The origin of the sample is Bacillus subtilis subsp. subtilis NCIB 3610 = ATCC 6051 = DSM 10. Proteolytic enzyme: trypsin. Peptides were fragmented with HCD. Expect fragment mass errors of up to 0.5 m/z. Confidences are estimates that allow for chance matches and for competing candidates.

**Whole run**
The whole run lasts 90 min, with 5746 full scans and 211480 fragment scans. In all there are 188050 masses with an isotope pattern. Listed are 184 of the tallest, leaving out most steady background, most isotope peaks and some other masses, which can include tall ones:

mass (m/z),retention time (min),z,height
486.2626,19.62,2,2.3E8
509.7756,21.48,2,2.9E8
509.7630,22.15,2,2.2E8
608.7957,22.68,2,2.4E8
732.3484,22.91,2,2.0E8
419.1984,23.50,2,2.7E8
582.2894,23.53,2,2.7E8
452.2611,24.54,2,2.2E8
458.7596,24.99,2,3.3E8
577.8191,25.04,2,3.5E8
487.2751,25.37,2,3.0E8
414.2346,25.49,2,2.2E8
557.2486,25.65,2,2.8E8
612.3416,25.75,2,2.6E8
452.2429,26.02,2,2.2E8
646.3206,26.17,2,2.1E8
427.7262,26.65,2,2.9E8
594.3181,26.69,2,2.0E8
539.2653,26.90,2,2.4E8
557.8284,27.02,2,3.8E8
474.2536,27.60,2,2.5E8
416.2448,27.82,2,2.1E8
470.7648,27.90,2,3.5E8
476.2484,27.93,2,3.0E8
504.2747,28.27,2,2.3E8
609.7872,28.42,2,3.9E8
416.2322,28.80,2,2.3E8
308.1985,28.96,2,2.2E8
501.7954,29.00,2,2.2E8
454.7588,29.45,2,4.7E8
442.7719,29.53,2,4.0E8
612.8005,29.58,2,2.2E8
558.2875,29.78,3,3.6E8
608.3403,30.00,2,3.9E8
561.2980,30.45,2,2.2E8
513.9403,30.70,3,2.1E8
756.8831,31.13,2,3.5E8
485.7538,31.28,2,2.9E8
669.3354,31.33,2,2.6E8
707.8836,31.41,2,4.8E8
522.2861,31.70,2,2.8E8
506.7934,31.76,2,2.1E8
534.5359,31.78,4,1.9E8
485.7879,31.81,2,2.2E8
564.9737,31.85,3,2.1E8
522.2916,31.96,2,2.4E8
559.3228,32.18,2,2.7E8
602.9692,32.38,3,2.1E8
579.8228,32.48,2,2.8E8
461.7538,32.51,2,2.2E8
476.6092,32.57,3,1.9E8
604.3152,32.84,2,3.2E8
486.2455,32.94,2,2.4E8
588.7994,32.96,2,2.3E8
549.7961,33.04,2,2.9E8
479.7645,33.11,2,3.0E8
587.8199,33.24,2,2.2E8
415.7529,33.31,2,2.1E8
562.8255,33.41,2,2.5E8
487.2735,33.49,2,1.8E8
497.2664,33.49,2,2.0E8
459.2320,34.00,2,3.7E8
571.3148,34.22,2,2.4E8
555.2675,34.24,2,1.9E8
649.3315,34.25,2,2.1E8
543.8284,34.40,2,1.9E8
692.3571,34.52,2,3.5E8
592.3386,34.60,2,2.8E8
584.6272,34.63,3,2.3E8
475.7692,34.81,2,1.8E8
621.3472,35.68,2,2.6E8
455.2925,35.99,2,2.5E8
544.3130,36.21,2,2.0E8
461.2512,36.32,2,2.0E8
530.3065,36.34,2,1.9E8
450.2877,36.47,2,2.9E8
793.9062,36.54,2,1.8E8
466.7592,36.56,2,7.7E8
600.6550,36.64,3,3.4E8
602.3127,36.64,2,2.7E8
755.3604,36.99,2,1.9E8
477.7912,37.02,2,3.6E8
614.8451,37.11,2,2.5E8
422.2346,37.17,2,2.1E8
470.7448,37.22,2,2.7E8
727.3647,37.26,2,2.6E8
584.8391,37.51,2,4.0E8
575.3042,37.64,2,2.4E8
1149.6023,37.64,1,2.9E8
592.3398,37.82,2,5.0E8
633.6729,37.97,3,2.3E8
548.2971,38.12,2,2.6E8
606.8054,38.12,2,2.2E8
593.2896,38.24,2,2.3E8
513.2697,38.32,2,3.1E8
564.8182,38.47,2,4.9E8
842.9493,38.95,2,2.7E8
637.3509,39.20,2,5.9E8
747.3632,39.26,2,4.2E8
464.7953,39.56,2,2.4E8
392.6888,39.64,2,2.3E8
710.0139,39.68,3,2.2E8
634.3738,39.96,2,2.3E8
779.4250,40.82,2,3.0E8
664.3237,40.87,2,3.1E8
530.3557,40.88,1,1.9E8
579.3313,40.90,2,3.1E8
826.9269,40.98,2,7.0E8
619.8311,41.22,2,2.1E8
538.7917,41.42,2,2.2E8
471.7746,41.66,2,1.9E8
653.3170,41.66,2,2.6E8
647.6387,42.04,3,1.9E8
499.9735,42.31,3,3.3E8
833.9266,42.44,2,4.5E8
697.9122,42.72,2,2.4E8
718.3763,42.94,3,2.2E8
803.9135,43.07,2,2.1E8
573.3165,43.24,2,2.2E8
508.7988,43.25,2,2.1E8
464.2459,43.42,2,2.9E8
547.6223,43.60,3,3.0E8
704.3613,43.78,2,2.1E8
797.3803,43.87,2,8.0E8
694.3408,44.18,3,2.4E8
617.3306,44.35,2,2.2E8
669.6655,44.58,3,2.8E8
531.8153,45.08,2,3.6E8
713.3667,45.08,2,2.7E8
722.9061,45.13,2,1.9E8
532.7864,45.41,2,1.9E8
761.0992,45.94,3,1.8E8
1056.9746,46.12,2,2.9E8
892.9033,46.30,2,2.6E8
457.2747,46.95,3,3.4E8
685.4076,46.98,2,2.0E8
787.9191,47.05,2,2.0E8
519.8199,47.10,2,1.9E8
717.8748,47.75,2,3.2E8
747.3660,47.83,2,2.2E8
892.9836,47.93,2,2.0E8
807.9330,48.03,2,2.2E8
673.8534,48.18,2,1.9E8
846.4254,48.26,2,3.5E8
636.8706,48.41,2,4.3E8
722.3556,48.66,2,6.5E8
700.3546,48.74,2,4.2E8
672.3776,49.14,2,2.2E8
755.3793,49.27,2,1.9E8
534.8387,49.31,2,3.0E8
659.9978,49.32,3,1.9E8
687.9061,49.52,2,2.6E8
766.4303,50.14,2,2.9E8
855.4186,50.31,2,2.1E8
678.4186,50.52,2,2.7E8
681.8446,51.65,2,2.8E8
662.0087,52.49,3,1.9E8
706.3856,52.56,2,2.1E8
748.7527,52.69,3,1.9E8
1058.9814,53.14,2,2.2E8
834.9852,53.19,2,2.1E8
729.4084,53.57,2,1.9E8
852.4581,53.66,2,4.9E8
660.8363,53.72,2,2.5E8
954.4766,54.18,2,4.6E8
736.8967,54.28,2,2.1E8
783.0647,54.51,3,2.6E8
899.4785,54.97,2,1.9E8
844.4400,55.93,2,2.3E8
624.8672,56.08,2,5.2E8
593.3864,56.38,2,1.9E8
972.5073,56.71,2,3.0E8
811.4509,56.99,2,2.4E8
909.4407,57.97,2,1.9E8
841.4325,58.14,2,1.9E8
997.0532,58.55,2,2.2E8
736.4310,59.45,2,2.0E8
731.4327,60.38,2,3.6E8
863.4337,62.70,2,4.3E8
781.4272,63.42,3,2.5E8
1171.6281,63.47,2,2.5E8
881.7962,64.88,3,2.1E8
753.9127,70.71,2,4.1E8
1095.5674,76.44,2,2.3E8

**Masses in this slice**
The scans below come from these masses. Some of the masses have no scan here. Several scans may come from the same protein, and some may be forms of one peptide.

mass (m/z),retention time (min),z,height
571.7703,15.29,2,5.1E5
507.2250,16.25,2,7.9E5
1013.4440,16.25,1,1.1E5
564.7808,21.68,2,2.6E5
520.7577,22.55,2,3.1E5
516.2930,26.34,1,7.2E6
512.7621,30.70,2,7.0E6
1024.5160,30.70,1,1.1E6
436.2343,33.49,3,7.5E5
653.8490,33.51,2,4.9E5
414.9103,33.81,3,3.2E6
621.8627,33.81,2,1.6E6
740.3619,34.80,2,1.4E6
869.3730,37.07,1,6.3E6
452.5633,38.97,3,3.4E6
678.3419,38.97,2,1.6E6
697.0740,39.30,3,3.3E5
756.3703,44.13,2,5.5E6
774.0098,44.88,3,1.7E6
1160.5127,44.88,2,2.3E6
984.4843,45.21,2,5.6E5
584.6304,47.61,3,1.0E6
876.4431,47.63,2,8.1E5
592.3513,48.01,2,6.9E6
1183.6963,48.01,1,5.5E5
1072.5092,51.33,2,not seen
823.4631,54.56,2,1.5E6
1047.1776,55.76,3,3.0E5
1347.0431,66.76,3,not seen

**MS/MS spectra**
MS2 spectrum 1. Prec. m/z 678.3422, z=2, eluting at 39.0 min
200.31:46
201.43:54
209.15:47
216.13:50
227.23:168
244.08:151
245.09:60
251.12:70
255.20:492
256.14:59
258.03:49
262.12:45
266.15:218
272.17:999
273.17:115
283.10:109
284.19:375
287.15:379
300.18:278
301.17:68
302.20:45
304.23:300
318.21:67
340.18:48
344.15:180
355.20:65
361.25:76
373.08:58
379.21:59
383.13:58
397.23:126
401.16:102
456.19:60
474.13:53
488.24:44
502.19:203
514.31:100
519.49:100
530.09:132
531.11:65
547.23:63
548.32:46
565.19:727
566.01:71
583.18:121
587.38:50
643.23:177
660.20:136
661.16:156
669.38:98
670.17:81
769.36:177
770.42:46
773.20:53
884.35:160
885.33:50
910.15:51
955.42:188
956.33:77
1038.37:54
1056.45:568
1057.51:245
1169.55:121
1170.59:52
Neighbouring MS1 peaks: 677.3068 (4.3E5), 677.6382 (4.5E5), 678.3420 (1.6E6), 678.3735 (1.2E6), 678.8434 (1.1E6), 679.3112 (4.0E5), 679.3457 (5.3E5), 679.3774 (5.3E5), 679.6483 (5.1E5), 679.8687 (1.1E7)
Best candidate: WLTADGEWIHK
Est. probability: 99%
Assignments: 266.15 y2-H2O | 272.17 a2 | 284.19 y2 | 300.18 b2 | 379.21 y3-H2O | 383.13 b3-H2O | 397.23 y3 | 401.16 b3 | 565.19 y4-H2O | 566.01 y4-H2O iso1 | 583.18 y4 | 587.38 b5 | 669.38 precursor-H2O(2+) | 769.36 y6 | 770.42 y6 iso1 | 773.20 b7 | 884.35 y7 | 885.33 y7 iso1 | 955.42 y8 | 956.33 y8 iso1 | 1038.37 y9-H2O | 1056.45 y9 | 1057.51 y9 iso1 | 1169.55 y10 | 1170.59 y10 iso1

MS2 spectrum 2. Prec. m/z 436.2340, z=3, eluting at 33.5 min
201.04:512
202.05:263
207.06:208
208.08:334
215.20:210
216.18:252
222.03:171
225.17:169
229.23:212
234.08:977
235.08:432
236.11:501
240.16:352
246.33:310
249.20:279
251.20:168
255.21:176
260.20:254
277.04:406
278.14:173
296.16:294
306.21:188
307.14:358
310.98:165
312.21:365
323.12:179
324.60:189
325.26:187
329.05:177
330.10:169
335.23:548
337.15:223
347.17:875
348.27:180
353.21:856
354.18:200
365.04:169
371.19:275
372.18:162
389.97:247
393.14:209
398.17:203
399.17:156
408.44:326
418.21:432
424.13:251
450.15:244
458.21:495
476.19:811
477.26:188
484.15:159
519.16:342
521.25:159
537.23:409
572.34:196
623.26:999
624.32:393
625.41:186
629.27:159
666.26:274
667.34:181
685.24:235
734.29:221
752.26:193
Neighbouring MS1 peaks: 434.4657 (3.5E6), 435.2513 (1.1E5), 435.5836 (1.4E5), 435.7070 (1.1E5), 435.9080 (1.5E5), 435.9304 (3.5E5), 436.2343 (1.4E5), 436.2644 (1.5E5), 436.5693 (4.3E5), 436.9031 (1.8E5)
Best candidate: EKLPSEFELSK
Est. probability: 99%
Assignments: 234.08 y2 | 312.21 y5(2+) | 347.17 y3 | 353.21 b3-H2O | 371.19 b3 | 476.19 y4 | 477.26 y4 iso1 | 537.23 b9(2+) | 623.26 y5 | 624.32 y5 iso1 | 666.26 b6-H2O | 752.26 y6

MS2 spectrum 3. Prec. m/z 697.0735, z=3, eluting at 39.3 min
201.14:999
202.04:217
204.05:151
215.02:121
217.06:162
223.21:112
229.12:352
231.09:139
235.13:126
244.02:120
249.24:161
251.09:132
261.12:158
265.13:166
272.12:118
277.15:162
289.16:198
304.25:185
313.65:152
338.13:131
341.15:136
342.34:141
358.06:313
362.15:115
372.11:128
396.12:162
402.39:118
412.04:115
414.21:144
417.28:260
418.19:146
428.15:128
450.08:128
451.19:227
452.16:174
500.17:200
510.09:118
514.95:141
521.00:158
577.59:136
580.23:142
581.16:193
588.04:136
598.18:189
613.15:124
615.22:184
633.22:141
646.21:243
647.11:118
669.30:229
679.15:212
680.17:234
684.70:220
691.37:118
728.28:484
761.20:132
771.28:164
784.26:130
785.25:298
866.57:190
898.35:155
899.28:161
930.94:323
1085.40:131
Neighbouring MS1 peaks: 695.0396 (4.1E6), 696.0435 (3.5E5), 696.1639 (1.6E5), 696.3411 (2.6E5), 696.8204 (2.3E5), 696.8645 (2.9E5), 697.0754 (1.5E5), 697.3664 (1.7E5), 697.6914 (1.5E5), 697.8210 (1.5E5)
Best candidate: unidentified

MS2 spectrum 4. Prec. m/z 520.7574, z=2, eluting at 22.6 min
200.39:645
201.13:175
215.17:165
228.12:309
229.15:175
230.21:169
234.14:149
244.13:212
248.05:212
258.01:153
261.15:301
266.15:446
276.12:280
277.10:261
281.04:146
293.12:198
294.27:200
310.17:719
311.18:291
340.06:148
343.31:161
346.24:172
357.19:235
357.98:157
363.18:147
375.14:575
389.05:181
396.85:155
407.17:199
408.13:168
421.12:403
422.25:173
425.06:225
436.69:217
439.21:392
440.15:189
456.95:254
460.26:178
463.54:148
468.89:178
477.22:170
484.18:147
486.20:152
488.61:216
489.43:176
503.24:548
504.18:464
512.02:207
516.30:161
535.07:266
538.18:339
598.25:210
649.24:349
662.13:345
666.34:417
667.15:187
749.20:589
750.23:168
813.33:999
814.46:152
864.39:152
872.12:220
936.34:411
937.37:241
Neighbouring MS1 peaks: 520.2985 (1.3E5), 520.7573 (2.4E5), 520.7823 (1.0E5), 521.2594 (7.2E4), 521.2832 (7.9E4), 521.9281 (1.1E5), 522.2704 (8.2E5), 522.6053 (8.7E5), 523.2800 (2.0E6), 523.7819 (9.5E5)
Best candidate: NIM(ox)QVEYK
Est. probability: 99%
Assignments: 228.12 b2 | 293.12 y2-NH3 | 310.17 y2 | 357.19 b3-H2O | 375.14 b3 | 407.17 y6(2+) | 439.21 y3 | 486.20 b4-NH3 | 503.24 b4 | 512.02 precursor-H2O(2+) | 538.18 y4 | 666.34 y5 | 667.15 y5 iso1 | 813.33 y6 | 814.46 y6 iso1

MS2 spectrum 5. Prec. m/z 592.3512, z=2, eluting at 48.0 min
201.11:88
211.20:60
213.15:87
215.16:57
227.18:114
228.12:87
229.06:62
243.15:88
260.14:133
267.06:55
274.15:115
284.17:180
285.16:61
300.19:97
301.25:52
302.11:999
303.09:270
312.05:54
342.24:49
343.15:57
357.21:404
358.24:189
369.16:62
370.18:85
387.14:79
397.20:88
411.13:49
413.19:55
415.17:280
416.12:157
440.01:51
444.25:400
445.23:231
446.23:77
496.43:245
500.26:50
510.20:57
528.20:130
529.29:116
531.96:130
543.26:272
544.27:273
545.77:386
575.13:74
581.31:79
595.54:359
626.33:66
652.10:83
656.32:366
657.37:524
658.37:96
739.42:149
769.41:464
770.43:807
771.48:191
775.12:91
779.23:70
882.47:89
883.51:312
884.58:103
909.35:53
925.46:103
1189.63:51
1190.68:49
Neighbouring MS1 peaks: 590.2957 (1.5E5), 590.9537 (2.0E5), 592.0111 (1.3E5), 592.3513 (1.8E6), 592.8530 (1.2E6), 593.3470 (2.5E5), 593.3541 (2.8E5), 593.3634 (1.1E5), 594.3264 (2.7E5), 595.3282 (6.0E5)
Best candidate: DGEILIVSPIK
Est. probability: 99%
Assignments: 243.15 y2-NH3 | 260.14 y2 | 274.15 a3 | 284.17 b3-H2O | 302.11 b3 | 357.21 y3 | 387.14 a4 | 397.20 b4-H2O | 415.17 b4 | 444.25 y4 | 500.26 a5 | 510.20 b5-H2O | 528.20 b5 | 543.26 y5 | 656.32 y6 | 769.41 y7 | 882.47 y8

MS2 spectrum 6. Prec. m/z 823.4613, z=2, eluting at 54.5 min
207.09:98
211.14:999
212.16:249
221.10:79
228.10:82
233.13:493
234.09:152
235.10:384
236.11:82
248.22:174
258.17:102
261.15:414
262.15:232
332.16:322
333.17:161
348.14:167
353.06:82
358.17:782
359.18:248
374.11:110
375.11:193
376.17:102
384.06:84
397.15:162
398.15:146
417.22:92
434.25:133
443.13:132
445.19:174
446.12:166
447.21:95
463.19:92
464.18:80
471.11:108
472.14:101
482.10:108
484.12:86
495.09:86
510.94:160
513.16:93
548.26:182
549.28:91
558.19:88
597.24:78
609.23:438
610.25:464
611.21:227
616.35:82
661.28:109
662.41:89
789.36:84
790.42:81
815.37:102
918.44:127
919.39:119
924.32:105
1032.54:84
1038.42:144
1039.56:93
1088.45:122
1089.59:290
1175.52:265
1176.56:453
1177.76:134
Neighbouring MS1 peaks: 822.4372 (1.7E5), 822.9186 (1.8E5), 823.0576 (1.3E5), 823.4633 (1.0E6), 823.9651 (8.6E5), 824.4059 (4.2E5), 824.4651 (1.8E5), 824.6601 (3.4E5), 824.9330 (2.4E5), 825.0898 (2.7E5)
Best candidate: PLFLSGIEQLNSVTK
Est. probability: 99%
Assignments: 211.14 b2 | 248.22 y2 | 358.17 b3 | 359.18 b3 iso1 | 417.22 y4-NH3 | 434.25 y4 | 548.26 y5 | 558.19 b5 | 597.24 b6-H2O | 661.28 y6 | 789.36 y7 | 918.44 y8 | 1088.45 y10 | 1175.52 y11

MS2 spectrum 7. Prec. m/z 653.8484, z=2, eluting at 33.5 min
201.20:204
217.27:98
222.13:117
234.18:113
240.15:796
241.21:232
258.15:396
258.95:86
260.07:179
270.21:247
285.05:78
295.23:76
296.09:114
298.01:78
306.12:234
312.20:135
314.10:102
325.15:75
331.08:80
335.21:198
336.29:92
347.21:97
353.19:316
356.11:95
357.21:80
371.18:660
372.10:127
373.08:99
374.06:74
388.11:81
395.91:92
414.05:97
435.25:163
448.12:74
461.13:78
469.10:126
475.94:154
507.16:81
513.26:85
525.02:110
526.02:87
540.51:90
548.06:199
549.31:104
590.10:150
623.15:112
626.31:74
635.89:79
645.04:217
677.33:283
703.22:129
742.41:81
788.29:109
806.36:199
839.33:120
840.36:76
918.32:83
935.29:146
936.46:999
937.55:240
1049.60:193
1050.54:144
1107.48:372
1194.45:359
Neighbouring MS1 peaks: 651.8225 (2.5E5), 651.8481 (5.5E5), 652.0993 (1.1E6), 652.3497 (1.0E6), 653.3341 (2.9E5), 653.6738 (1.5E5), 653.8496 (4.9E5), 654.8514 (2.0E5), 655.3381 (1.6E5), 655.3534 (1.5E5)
Same neutral mass as scan 2, at another charge and at about the same time. Shared peaks include that scan's b3, y2, y3 and y5(2+).
Best candidate: EKLPSEFELSK
Est. probability: 99%
Assignments: 234.18 y2 | 240.15 b2-H2O | 258.15 b2 | 312.20 y5(2+) | 347.21 y3 | 353.19 b3-H2O | 371.18 b3 | 372.10 b3 iso1 | 645.04 precursor-H2O(2+) | 839.33 y7 | 840.36 y7 iso1 | 936.46 y8 | 937.55 y8 iso1 | 1049.60 y9 | 1050.54 y9 iso1

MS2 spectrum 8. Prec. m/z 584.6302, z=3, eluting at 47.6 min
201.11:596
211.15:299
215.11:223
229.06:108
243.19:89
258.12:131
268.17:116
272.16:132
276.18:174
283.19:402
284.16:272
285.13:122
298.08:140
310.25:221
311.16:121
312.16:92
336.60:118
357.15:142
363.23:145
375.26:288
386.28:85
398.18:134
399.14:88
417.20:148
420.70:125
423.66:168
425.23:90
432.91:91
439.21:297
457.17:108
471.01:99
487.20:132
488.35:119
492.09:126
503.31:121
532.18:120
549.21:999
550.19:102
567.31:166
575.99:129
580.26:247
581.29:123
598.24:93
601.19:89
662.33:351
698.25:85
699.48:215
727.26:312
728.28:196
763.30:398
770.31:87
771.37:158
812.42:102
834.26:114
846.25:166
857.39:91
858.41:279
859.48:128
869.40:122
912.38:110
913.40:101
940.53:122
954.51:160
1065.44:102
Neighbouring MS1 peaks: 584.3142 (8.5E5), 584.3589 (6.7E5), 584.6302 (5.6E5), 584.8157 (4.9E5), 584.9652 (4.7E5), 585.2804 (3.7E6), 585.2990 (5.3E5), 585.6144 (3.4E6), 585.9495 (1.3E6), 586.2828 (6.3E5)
Best candidate: FHLAEGQELFYLER
Est. probability: 99%
Assignments: 398.18 b3 | 417.20 y3 | 549.21 y8(2+) | 580.26 y4 | 581.29 y4 iso1 | 598.24 b5 | 727.26 y5 | 912.38 b8

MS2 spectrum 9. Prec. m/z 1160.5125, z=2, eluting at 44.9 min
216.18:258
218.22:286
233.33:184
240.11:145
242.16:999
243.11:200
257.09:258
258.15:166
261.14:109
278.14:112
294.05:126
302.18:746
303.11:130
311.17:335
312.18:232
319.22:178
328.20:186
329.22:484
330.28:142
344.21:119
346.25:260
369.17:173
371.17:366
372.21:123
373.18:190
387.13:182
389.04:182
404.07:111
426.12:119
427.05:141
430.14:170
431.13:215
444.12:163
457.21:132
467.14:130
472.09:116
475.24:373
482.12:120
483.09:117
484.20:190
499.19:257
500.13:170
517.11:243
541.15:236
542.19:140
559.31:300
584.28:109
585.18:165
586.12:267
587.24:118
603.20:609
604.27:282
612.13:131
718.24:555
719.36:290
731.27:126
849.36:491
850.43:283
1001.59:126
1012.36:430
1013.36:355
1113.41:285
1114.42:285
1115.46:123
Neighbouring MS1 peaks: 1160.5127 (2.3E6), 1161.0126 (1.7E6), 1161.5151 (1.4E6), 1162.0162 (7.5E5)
Best candidate: GMIQSLDDPYSTYMDQEQAK
Est. probability: 99%
Assignments: 218.22 y2 | 302.18 b3 | 328.20 y3-H2O | 346.25 y3 | 430.14 b4 | 457.21 y4-H2O | 475.24 y4 | 499.19 b5-H2O | 517.11 b5 | 585.18 y5-H2O | 603.20 y5 | 604.27 y5 iso1 | 612.13 b6-H2O | 718.24 y6 | 719.36 y6 iso1 | 849.36 y7 | 850.43 y7 iso1 | 1012.36 y8 | 1113.41 y9

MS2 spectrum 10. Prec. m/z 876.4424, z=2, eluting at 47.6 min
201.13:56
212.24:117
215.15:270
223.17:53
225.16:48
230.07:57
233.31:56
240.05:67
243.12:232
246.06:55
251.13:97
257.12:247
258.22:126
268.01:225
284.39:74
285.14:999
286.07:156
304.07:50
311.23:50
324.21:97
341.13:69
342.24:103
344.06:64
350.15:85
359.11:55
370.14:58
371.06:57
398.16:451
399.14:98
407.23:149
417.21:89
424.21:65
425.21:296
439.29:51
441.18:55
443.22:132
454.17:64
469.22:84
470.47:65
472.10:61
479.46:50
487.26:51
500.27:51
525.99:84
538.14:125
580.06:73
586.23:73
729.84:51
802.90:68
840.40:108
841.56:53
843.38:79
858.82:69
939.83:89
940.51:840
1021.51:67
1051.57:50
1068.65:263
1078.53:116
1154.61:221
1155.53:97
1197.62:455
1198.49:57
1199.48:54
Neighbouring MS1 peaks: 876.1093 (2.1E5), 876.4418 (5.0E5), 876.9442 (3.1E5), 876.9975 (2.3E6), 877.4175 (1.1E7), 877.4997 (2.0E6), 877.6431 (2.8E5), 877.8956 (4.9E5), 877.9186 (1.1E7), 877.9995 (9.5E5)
Best candidate: FHLAEGQELFYLER
Est. probability: 99%
Assignments: 257.12 a2 | 285.14 b2 | 304.07 y2 | 370.14 a3 | 398.16 b3 | 399.14 b3 iso1 | 417.21 y3 | 441.18 a4 | 469.22 b4 | 802.90 y13(2+) | 840.40 y6 | 841.56 y6 iso1 | 1154.61 y9

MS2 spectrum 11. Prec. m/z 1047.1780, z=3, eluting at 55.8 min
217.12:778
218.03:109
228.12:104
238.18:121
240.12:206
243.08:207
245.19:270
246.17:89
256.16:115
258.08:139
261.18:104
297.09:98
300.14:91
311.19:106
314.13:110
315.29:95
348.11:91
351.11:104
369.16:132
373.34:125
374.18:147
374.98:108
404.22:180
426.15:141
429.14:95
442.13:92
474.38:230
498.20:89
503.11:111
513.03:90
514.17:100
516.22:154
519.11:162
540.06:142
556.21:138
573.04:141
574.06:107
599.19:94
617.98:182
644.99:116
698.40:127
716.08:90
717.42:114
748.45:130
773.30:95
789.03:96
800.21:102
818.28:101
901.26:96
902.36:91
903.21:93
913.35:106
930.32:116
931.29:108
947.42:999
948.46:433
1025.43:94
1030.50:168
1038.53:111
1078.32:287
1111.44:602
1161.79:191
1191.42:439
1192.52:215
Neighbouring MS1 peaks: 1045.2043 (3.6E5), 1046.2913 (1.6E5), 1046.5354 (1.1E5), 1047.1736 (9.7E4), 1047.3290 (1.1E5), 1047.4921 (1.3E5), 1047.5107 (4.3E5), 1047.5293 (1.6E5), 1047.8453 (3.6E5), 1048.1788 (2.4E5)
Best candidate: MIEQANMTPGTIFLSSQVLMPSEDDTKR
Est. probability: 90%
Assignments: 217.12 a2 | 245.19 b2 | 374.18 b3 | 404.22 y3 | 519.11 y4 | 556.21 b5-NH3 | 573.04 b5 | 800.21 b7-H2O | 818.28 b7 | 901.26 b8-H2O | 930.32 y8-NH3 | 947.42 y8 | 948.46 y8 iso1 | 1078.32 y9 | 1111.44 y20(2+) | 1161.79 y21(2+) | 1191.42 y10 | 1192.52 y10 iso1

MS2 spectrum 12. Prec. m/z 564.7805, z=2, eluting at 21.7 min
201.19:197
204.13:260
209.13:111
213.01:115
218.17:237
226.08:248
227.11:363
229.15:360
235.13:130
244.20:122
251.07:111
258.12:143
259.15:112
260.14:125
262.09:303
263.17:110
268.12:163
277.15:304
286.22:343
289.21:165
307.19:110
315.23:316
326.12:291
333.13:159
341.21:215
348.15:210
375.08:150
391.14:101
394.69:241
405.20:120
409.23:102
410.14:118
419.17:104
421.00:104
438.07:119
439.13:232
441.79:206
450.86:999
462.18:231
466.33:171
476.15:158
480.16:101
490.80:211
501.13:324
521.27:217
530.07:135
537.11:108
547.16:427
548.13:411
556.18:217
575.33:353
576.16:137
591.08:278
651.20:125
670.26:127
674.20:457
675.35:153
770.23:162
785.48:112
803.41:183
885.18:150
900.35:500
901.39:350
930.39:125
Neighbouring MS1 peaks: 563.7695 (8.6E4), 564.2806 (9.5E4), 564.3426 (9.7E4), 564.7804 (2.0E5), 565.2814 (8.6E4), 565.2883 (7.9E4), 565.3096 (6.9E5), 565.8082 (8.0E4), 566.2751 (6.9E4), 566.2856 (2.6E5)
Best candidate: GGNPEVIEEGK
Est. probability: 99%
Assignments: 201.19 a3 | 204.13 y2 | 229.15 b3 | 326.12 b4 | 333.13 y3 | 438.07 b5-NH3 | 450.86 y8(2+) | 462.18 y4 | 537.11 b6-NH3 | 575.33 y5 | 576.16 y5 iso1 | 674.20 y6 | 675.35 y6 iso1 | 803.41 y7 | 900.35 y8 | 901.39 y8 iso1

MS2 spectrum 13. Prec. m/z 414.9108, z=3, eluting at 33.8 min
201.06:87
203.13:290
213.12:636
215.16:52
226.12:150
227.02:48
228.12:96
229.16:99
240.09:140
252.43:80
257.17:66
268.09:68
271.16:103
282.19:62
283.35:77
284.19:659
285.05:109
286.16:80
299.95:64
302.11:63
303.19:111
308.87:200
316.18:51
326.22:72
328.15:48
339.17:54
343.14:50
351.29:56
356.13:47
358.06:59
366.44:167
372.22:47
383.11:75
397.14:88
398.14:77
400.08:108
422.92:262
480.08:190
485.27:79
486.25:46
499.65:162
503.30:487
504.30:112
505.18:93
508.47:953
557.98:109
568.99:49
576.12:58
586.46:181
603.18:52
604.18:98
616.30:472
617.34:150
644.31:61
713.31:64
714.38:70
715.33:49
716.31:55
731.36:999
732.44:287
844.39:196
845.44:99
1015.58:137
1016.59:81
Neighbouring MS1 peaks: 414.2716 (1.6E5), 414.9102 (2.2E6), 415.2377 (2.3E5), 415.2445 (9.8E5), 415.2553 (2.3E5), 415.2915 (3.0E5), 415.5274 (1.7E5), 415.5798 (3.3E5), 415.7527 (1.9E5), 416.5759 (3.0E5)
Best candidate: AGVGNIDLSIKR
Est. probability: 99%
Assignments: 228.12 b3 | 303.19 y2 | 308.87 y5(2+) | 422.92 y7(2+) | 480.08 y8(2+) | 485.27 y4-H2O | 503.30 y4 | 504.30 y4 iso1 | 508.47 y9(2+) | 557.98 y10(2+) | 586.46 y11(2+) | 616.30 y5 | 617.34 y5 iso1 | 714.38 y6-NH3 | 731.36 y6 | 732.44 y6 iso1 | 844.39 y7 | 845.44 y7 iso1 | 1015.58 y9 | 1016.59 y9 iso1

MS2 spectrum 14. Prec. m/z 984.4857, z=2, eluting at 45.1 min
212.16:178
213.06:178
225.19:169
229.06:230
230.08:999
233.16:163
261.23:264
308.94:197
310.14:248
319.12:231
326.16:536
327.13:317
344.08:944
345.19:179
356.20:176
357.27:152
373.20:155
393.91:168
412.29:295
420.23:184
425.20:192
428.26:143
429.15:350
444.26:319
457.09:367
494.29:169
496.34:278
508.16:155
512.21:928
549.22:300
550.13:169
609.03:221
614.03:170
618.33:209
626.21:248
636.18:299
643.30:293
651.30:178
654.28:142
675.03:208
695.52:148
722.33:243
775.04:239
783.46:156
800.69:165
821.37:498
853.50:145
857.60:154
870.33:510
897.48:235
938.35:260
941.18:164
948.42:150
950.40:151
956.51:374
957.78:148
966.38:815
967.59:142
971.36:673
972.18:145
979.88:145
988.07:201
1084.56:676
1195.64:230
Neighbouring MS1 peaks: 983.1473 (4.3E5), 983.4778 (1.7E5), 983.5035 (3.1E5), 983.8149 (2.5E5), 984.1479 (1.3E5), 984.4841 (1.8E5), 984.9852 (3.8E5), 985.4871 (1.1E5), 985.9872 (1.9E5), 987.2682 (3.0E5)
Best candidate: DNNIGEIQITSFSETTAK
Est. probability: 99%
Assignments: 212.16 b2-H2O | 230.08 b2 | 319.12 y3 | 326.16 b3-H2O | 344.08 b3 | 420.23 y4 | 429.15 a4 | 457.09 b4 | 549.22 y5 | 618.33 y6-H2O | 626.21 b6-NH3 | 636.18 y6 | 643.30 b6 | 783.46 y7 | 870.33 y8 | 971.36 y9 | 972.18 y9 iso1 | 1084.56 y10

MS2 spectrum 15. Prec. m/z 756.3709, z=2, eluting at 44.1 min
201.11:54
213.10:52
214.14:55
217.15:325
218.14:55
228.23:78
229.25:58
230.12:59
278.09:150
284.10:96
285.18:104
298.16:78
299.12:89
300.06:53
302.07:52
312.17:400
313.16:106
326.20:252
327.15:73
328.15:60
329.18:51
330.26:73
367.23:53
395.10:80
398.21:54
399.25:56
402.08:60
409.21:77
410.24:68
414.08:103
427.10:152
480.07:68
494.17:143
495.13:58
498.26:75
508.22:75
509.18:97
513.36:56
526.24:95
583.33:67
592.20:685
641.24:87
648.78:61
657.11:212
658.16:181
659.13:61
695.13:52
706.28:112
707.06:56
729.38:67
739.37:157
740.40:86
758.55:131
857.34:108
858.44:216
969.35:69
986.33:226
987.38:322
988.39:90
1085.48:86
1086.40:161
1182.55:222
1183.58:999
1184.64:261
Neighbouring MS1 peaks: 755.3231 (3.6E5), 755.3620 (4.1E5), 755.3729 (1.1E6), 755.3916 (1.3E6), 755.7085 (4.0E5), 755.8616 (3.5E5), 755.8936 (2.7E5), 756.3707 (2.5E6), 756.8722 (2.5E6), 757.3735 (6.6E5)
Best candidate: DTIPVETVYSEMK
Est. probability: 98%
Assignments: 217.15 b2 | 278.09 y2 | 302.07 a3 | 312.17 b3-H2O | 330.26 b3 | 399.25 a4 | 409.21 b4-H2O | 427.10 b4 | 494.17 y4 | 495.13 y4 iso1 | 498.26 a5 | 508.22 b5-H2O | 526.24 b5 | 592.20 y10(2+) | 657.11 y5 | 857.34 y7 | 969.35 y8-NH3 | 986.33 y8 | 1085.48 y9 | 1182.55 y10

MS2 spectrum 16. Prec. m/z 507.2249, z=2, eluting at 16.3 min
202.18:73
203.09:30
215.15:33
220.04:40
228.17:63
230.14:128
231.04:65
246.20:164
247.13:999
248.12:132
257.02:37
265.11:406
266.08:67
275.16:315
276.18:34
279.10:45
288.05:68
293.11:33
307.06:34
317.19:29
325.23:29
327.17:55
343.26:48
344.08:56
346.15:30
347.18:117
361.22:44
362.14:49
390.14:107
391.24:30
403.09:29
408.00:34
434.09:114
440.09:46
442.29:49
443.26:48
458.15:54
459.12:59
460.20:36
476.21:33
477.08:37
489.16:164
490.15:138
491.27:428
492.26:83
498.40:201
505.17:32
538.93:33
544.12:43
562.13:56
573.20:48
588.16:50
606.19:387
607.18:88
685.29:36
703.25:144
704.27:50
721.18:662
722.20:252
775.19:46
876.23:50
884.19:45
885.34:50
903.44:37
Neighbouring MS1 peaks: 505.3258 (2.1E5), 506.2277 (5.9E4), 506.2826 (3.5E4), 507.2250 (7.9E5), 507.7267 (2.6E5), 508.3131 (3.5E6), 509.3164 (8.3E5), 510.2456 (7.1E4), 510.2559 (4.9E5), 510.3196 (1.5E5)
Best candidate: EYDDGSTVK
Est. probability: 99%
Assignments: 228.17 y2-H2O | 246.20 y2 | 265.11 a2 | 275.16 b2-H2O | 293.11 b2 | 347.18 y3 | 390.14 b3-H2O | 391.24 b3-H2O iso1 | 408.00 b3 | 434.09 y4 | 491.27 y5 | 492.26 y5 iso1 | 498.40 precursor-H2O(2+) | 505.17 b4-H2O | 562.13 b5-H2O | 588.16 y6-H2O | 606.19 y6 | 607.18 y6 iso1 | 703.25 y7-H2O | 721.18 y7 | 722.20 y7 iso1

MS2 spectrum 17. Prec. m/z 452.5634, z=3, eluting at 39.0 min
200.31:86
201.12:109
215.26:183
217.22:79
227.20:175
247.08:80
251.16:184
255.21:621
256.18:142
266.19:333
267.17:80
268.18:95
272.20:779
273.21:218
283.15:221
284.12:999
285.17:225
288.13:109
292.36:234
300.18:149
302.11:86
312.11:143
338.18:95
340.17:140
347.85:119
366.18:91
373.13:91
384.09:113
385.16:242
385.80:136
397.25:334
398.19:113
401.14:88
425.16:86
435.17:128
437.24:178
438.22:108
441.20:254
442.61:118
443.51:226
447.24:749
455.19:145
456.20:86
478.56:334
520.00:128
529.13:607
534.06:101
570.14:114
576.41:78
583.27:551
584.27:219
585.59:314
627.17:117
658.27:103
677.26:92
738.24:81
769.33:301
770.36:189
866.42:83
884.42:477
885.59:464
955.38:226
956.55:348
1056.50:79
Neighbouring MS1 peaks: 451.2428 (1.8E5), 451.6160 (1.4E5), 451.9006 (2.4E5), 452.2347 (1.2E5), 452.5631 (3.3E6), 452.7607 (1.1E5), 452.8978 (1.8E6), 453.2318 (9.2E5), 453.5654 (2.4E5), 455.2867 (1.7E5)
Same neutral mass as scan 1, in a different charge state and at about the same time. The peaks in common include that scan's b3, y2, y3, y4, y6, y7, y8 and y9.
Best candidate: WLTADGEWIHK
Est. probability: 99%
Assignments: 266.19 y2-H2O | 272.20 a2 | 284.12 y2 | 292.36 y4(2+) | 300.18 b2 | 373.13 a3 | 385.16 y6(2+) | 397.25 y3 | 398.19 y3 iso1 | 401.14 b3 | 442.61 y7(2+) | 478.56 y8(2+) | 529.13 y9(2+) | 576.41 y10-H2O(2+) | 583.27 y4 | 584.27 y4 iso1 | 585.59 y10(2+) | 769.33 y6 | 770.36 y6 iso1 | 884.42 y7 | 955.38 y8 | 1056.50 y9

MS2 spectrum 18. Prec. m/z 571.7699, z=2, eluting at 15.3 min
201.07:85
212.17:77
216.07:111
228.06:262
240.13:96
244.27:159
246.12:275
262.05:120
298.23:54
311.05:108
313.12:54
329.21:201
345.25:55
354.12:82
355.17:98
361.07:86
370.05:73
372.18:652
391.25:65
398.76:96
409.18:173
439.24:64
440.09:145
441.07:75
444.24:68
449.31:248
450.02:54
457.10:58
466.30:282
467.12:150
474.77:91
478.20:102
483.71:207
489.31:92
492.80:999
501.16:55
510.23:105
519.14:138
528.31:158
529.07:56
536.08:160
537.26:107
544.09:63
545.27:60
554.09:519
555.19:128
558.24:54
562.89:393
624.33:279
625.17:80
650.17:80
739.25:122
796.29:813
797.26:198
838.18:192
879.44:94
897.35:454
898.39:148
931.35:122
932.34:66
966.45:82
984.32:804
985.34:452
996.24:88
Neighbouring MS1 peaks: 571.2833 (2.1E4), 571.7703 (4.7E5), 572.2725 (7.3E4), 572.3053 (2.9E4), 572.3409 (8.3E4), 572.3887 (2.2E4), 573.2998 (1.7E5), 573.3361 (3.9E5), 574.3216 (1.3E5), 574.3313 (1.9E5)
Best candidate: SASTGDSKFDK
Est. probability: 99%
Assignments: 228.06 b3-H2O | 246.12 b3 | 262.05 y2 | 313.12 y5(2+) | 370.05 y6(2+) | 391.25 y3-H2O | 398.76 y7(2+) | 409.18 y3 | 449.31 y8(2+) | 492.80 y9(2+) | 501.16 b6-H2O | 519.14 b6 | 528.31 y10(2+) | 537.26 y4 | 562.89 precursor-H2O(2+) | 624.33 y5 | 625.17 y5 iso1 | 739.25 y6 | 796.29 y7 | 797.26 y7 iso1 | 897.35 y8 | 898.39 y8 iso1 | 984.32 y9 | 985.34 y9 iso1 | 996.24 b10

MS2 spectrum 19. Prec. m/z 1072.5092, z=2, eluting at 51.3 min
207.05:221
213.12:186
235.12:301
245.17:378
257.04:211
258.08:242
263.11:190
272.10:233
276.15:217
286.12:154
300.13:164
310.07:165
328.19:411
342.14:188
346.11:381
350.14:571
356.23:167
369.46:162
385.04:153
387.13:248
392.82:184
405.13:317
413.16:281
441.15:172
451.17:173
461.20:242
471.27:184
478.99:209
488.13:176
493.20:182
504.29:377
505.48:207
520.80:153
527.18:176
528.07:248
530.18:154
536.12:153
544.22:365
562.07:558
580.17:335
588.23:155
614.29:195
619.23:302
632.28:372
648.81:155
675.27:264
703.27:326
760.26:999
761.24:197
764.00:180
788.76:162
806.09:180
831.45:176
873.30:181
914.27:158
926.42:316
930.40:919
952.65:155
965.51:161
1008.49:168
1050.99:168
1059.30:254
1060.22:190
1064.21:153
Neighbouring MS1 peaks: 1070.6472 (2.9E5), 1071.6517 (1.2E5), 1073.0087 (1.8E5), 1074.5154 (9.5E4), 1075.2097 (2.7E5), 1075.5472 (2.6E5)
Best candidate: SFDETISASFEGIGAQVEEK
Est. probability: 99%
Assignments: 207.05 a2 | 235.12 b2 | 258.08 y2-H2O | 276.15 y2 | 350.14 b3 | 387.13 y3-H2O | 405.13 y3 | 451.17 a4 | 461.20 b4-H2O | 478.99 b4 | 504.29 y4 | 530.18 y10(2+) | 562.07 b5-H2O | 580.17 b5 | 614.29 y5-H2O | 632.28 y5 | 675.27 b6-H2O | 703.27 y6 | 760.26 y7 | 761.24 y7 iso1 | 873.30 y8 | 930.40 y9

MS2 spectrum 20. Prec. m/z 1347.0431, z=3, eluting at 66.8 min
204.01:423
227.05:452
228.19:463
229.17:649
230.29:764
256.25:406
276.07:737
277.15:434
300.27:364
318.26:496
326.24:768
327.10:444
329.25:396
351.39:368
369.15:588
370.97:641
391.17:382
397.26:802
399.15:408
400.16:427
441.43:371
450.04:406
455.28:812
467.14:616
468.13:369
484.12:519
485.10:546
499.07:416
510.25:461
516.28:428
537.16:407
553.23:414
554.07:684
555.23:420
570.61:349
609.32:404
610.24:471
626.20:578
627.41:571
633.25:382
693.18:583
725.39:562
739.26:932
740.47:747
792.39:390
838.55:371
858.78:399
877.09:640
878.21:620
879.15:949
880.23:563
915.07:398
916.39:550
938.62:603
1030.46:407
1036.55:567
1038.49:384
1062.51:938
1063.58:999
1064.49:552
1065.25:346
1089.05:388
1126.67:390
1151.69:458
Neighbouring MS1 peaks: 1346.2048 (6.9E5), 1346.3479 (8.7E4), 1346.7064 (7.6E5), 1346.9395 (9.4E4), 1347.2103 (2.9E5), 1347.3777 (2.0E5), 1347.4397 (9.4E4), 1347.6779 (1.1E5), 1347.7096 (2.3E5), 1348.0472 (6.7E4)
Best candidate: VTKPTVVLVNDGTASAAEIMAAALHESSNVPLIGETTFGK
Est. probability: 90%
Assignments: 204.01 y2 | 329.25 b3 | 553.23 y5 | 626.20 b6 | 725.39 b7 | 739.26 y7 | 838.55 b8 | 1062.51 y10

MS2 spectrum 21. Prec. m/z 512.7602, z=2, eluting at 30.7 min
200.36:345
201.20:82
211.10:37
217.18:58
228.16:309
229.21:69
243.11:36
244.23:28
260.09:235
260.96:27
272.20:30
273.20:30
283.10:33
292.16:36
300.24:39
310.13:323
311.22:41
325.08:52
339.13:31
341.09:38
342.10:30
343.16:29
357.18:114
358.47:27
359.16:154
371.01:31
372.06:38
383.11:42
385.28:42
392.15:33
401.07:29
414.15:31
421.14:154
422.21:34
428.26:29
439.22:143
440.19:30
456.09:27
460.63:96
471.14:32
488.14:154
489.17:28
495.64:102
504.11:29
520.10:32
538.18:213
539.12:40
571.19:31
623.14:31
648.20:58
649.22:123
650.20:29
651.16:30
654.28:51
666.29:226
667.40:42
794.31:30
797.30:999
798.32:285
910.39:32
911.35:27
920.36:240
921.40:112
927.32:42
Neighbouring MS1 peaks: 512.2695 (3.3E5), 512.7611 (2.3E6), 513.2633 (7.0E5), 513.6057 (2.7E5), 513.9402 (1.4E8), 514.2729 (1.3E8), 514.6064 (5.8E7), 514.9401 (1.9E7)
Relative to scan 4, the neutral mass is about 15.99 Da lighter. Shared peaks include that scan's b2, y2, y3, y4 and y5. Shifted by that mass: scan 4's b3 to 359.16, y6 to 797.30.
Best candidate: NIMQVEYK
Est. probability: 99%
Assignments: 211.10 b2-NH3 | 228.16 b2 | 292.16 y2-H2O | 310.13 y2 | 341.09 b3-H2O | 359.16 b3 | 421.14 y3-H2O | 439.22 y3 | 440.19 y3 iso1 | 538.18 y4 | 539.12 y4 iso1 | 648.20 y5-H2O | 649.22 y5-NH3 | 650.20 y5-NH3 iso1 | 666.29 y5 | 667.40 y5 iso1 | 797.30 y6 | 798.32 y6 iso1 | 910.39 y7

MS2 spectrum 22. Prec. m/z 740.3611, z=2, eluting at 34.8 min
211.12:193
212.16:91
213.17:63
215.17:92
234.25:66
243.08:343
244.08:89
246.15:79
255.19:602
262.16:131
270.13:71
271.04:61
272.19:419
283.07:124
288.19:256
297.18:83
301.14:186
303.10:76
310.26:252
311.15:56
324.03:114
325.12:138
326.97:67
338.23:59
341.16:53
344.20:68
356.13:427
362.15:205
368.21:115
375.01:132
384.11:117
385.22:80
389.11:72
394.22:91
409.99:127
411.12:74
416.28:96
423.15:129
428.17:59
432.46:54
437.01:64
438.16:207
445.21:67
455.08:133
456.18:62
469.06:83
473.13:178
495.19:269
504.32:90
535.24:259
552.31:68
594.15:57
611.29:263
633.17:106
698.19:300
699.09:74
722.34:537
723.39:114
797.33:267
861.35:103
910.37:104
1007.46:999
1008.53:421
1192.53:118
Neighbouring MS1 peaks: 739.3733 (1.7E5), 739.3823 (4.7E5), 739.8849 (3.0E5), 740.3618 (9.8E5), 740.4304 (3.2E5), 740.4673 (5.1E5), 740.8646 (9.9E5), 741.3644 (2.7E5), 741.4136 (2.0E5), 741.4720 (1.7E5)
Best candidate: TADGQPIVYC(cam)IDK
Est. probability: 99%
Assignments: 262.16 y2 | 270.13 b3-H2O | 288.19 b3 | 326.97 b4-H2O | 375.01 y3 | 445.21 a5 | 455.08 b5-H2O | 473.13 b5 | 504.32 y8(2+) | 535.24 y4 | 552.31 b6-H2O | 698.19 y5 | 699.09 y5 iso1 | 797.33 y6 | 910.37 y7 | 1007.46 y8 | 1008.53 y8 iso1 | 1192.53 y10

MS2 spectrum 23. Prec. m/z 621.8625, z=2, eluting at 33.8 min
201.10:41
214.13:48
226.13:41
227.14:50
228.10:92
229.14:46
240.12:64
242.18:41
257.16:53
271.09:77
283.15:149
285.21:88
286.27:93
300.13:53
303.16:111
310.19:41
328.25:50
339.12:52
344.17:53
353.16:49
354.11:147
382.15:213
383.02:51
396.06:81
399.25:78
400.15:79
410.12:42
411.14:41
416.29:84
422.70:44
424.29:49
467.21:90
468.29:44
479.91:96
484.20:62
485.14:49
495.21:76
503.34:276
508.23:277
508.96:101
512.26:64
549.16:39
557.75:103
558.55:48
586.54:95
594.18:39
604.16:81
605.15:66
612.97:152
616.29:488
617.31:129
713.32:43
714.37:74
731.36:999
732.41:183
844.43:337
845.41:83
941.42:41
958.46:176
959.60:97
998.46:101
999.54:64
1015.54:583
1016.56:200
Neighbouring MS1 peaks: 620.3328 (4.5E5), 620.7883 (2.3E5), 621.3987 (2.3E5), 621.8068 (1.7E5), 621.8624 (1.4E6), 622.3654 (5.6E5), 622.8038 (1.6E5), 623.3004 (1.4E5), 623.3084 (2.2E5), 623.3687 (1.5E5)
The same neutral mass as scan 13, in a different charge state and at about the same time. The peaks in common include scan 13's y6, y7, y7(2+), y8(2+), y9, y9(2+), y10(2+) and y11(2+).
Best candidate: AGVGNIDLSIKR
Est. probability: 99%
Assignments: 228.10 b3 | 257.16 a4 | 285.21 b4 | 303.16 y2 | 382.15 b5-NH3 | 383.02 b5-NH3 iso1 | 416.29 y3 | 422.70 y7(2+) | 479.91 y8(2+) | 484.20 a6 | 495.21 b6-NH3 | 503.34 y4 | 508.23 y9(2+) | 512.26 b6 | 557.75 y10(2+) | 586.54 y11(2+) | 612.97 precursor-H2O(2+) | 616.29 y5 | 617.31 y5 iso1 | 713.32 y6-H2O | 714.37 y6-NH3 | 731.36 y6 | 732.41 y6 iso1 | 844.43 y7 | 845.41 y7 iso1 | 941.42 y8-NH3 | 958.46 y8 | 959.60 y8 iso1 | 998.46 y9-NH3 | 999.54 y9-NH3 iso1 | 1015.54 y9 | 1016.56 y9 iso1

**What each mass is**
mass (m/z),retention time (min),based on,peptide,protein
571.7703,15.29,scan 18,SASTGDSKFDK,ctpA
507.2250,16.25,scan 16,EYDDGSTVK,ctpA
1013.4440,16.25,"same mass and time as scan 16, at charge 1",EYDDGSTVK,ctpA
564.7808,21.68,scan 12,GGNPEVIEEGK,cotSA
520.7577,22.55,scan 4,NIM(ox)QVEYK,ctpA
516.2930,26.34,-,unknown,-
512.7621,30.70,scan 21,NIMQVEYK,ctpA
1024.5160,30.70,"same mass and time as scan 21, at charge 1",NIMQVEYK,ctpA
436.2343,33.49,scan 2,EKLPSEFELSK,ymfC
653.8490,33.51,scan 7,EKLPSEFELSK,ymfC
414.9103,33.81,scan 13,AGVGNIDLSIKR,ctpA
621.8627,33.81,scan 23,AGVGNIDLSIKR,ctpA
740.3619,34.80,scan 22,TADGQPIVYC(cam)IDK,ymfC
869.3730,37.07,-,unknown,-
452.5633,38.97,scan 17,WLTADGEWIHK,ctpA
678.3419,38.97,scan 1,WLTADGEWIHK,ctpA
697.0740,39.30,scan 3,unknown,-
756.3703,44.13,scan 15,DTIPVETVYSEMK,ctpA
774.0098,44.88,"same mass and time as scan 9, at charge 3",GMIQSLDDPYSTYMDQEQAK,ctpA
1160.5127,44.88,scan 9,GMIQSLDDPYSTYMDQEQAK,ctpA
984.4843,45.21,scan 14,DNNIGEIQITSFSETTAK,ctpA
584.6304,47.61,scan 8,FHLAEGQELFYLER,ymfC
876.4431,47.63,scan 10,FHLAEGQELFYLER,ymfC
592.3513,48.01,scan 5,DGEILIVSPIK,ctpA
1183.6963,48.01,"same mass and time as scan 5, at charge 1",DGEILIVSPIK,ctpA
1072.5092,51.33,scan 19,SFDETISASFEGIGAQVEEK,ctpA
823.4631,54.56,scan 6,PLFLSGIEQLNSVTK,ymfC
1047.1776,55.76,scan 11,MIEQANMTPGTIFLSSQVLMPSEDDTKR,ymfC
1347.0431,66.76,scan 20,VTKPTVVLVNDGTASAAEIMAAALHESSNVPLIGETTFGK,ctpA

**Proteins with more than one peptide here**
- Scans 1, 4, 5, 9, 13, 14, 15, 16, 17, 18, 19, 20, 21 and 23: 11 peptides of Carboxy-terminal processing protease CtpA (ctpA, O34666). These scans cover residues 36-46, 74-124, 174-216, 261-268, 283-322, 330-338 and 344-354 of its 466 residues.
- Scans 2, 6, 7, 8, 10, 11 and 22: 5 peptides of Uncharacterized HTH-type transcriptional regulator YmfC (ymfC, O31761). These scans cover residues 31-41, 77-133 and 136-148 of its 241 residues.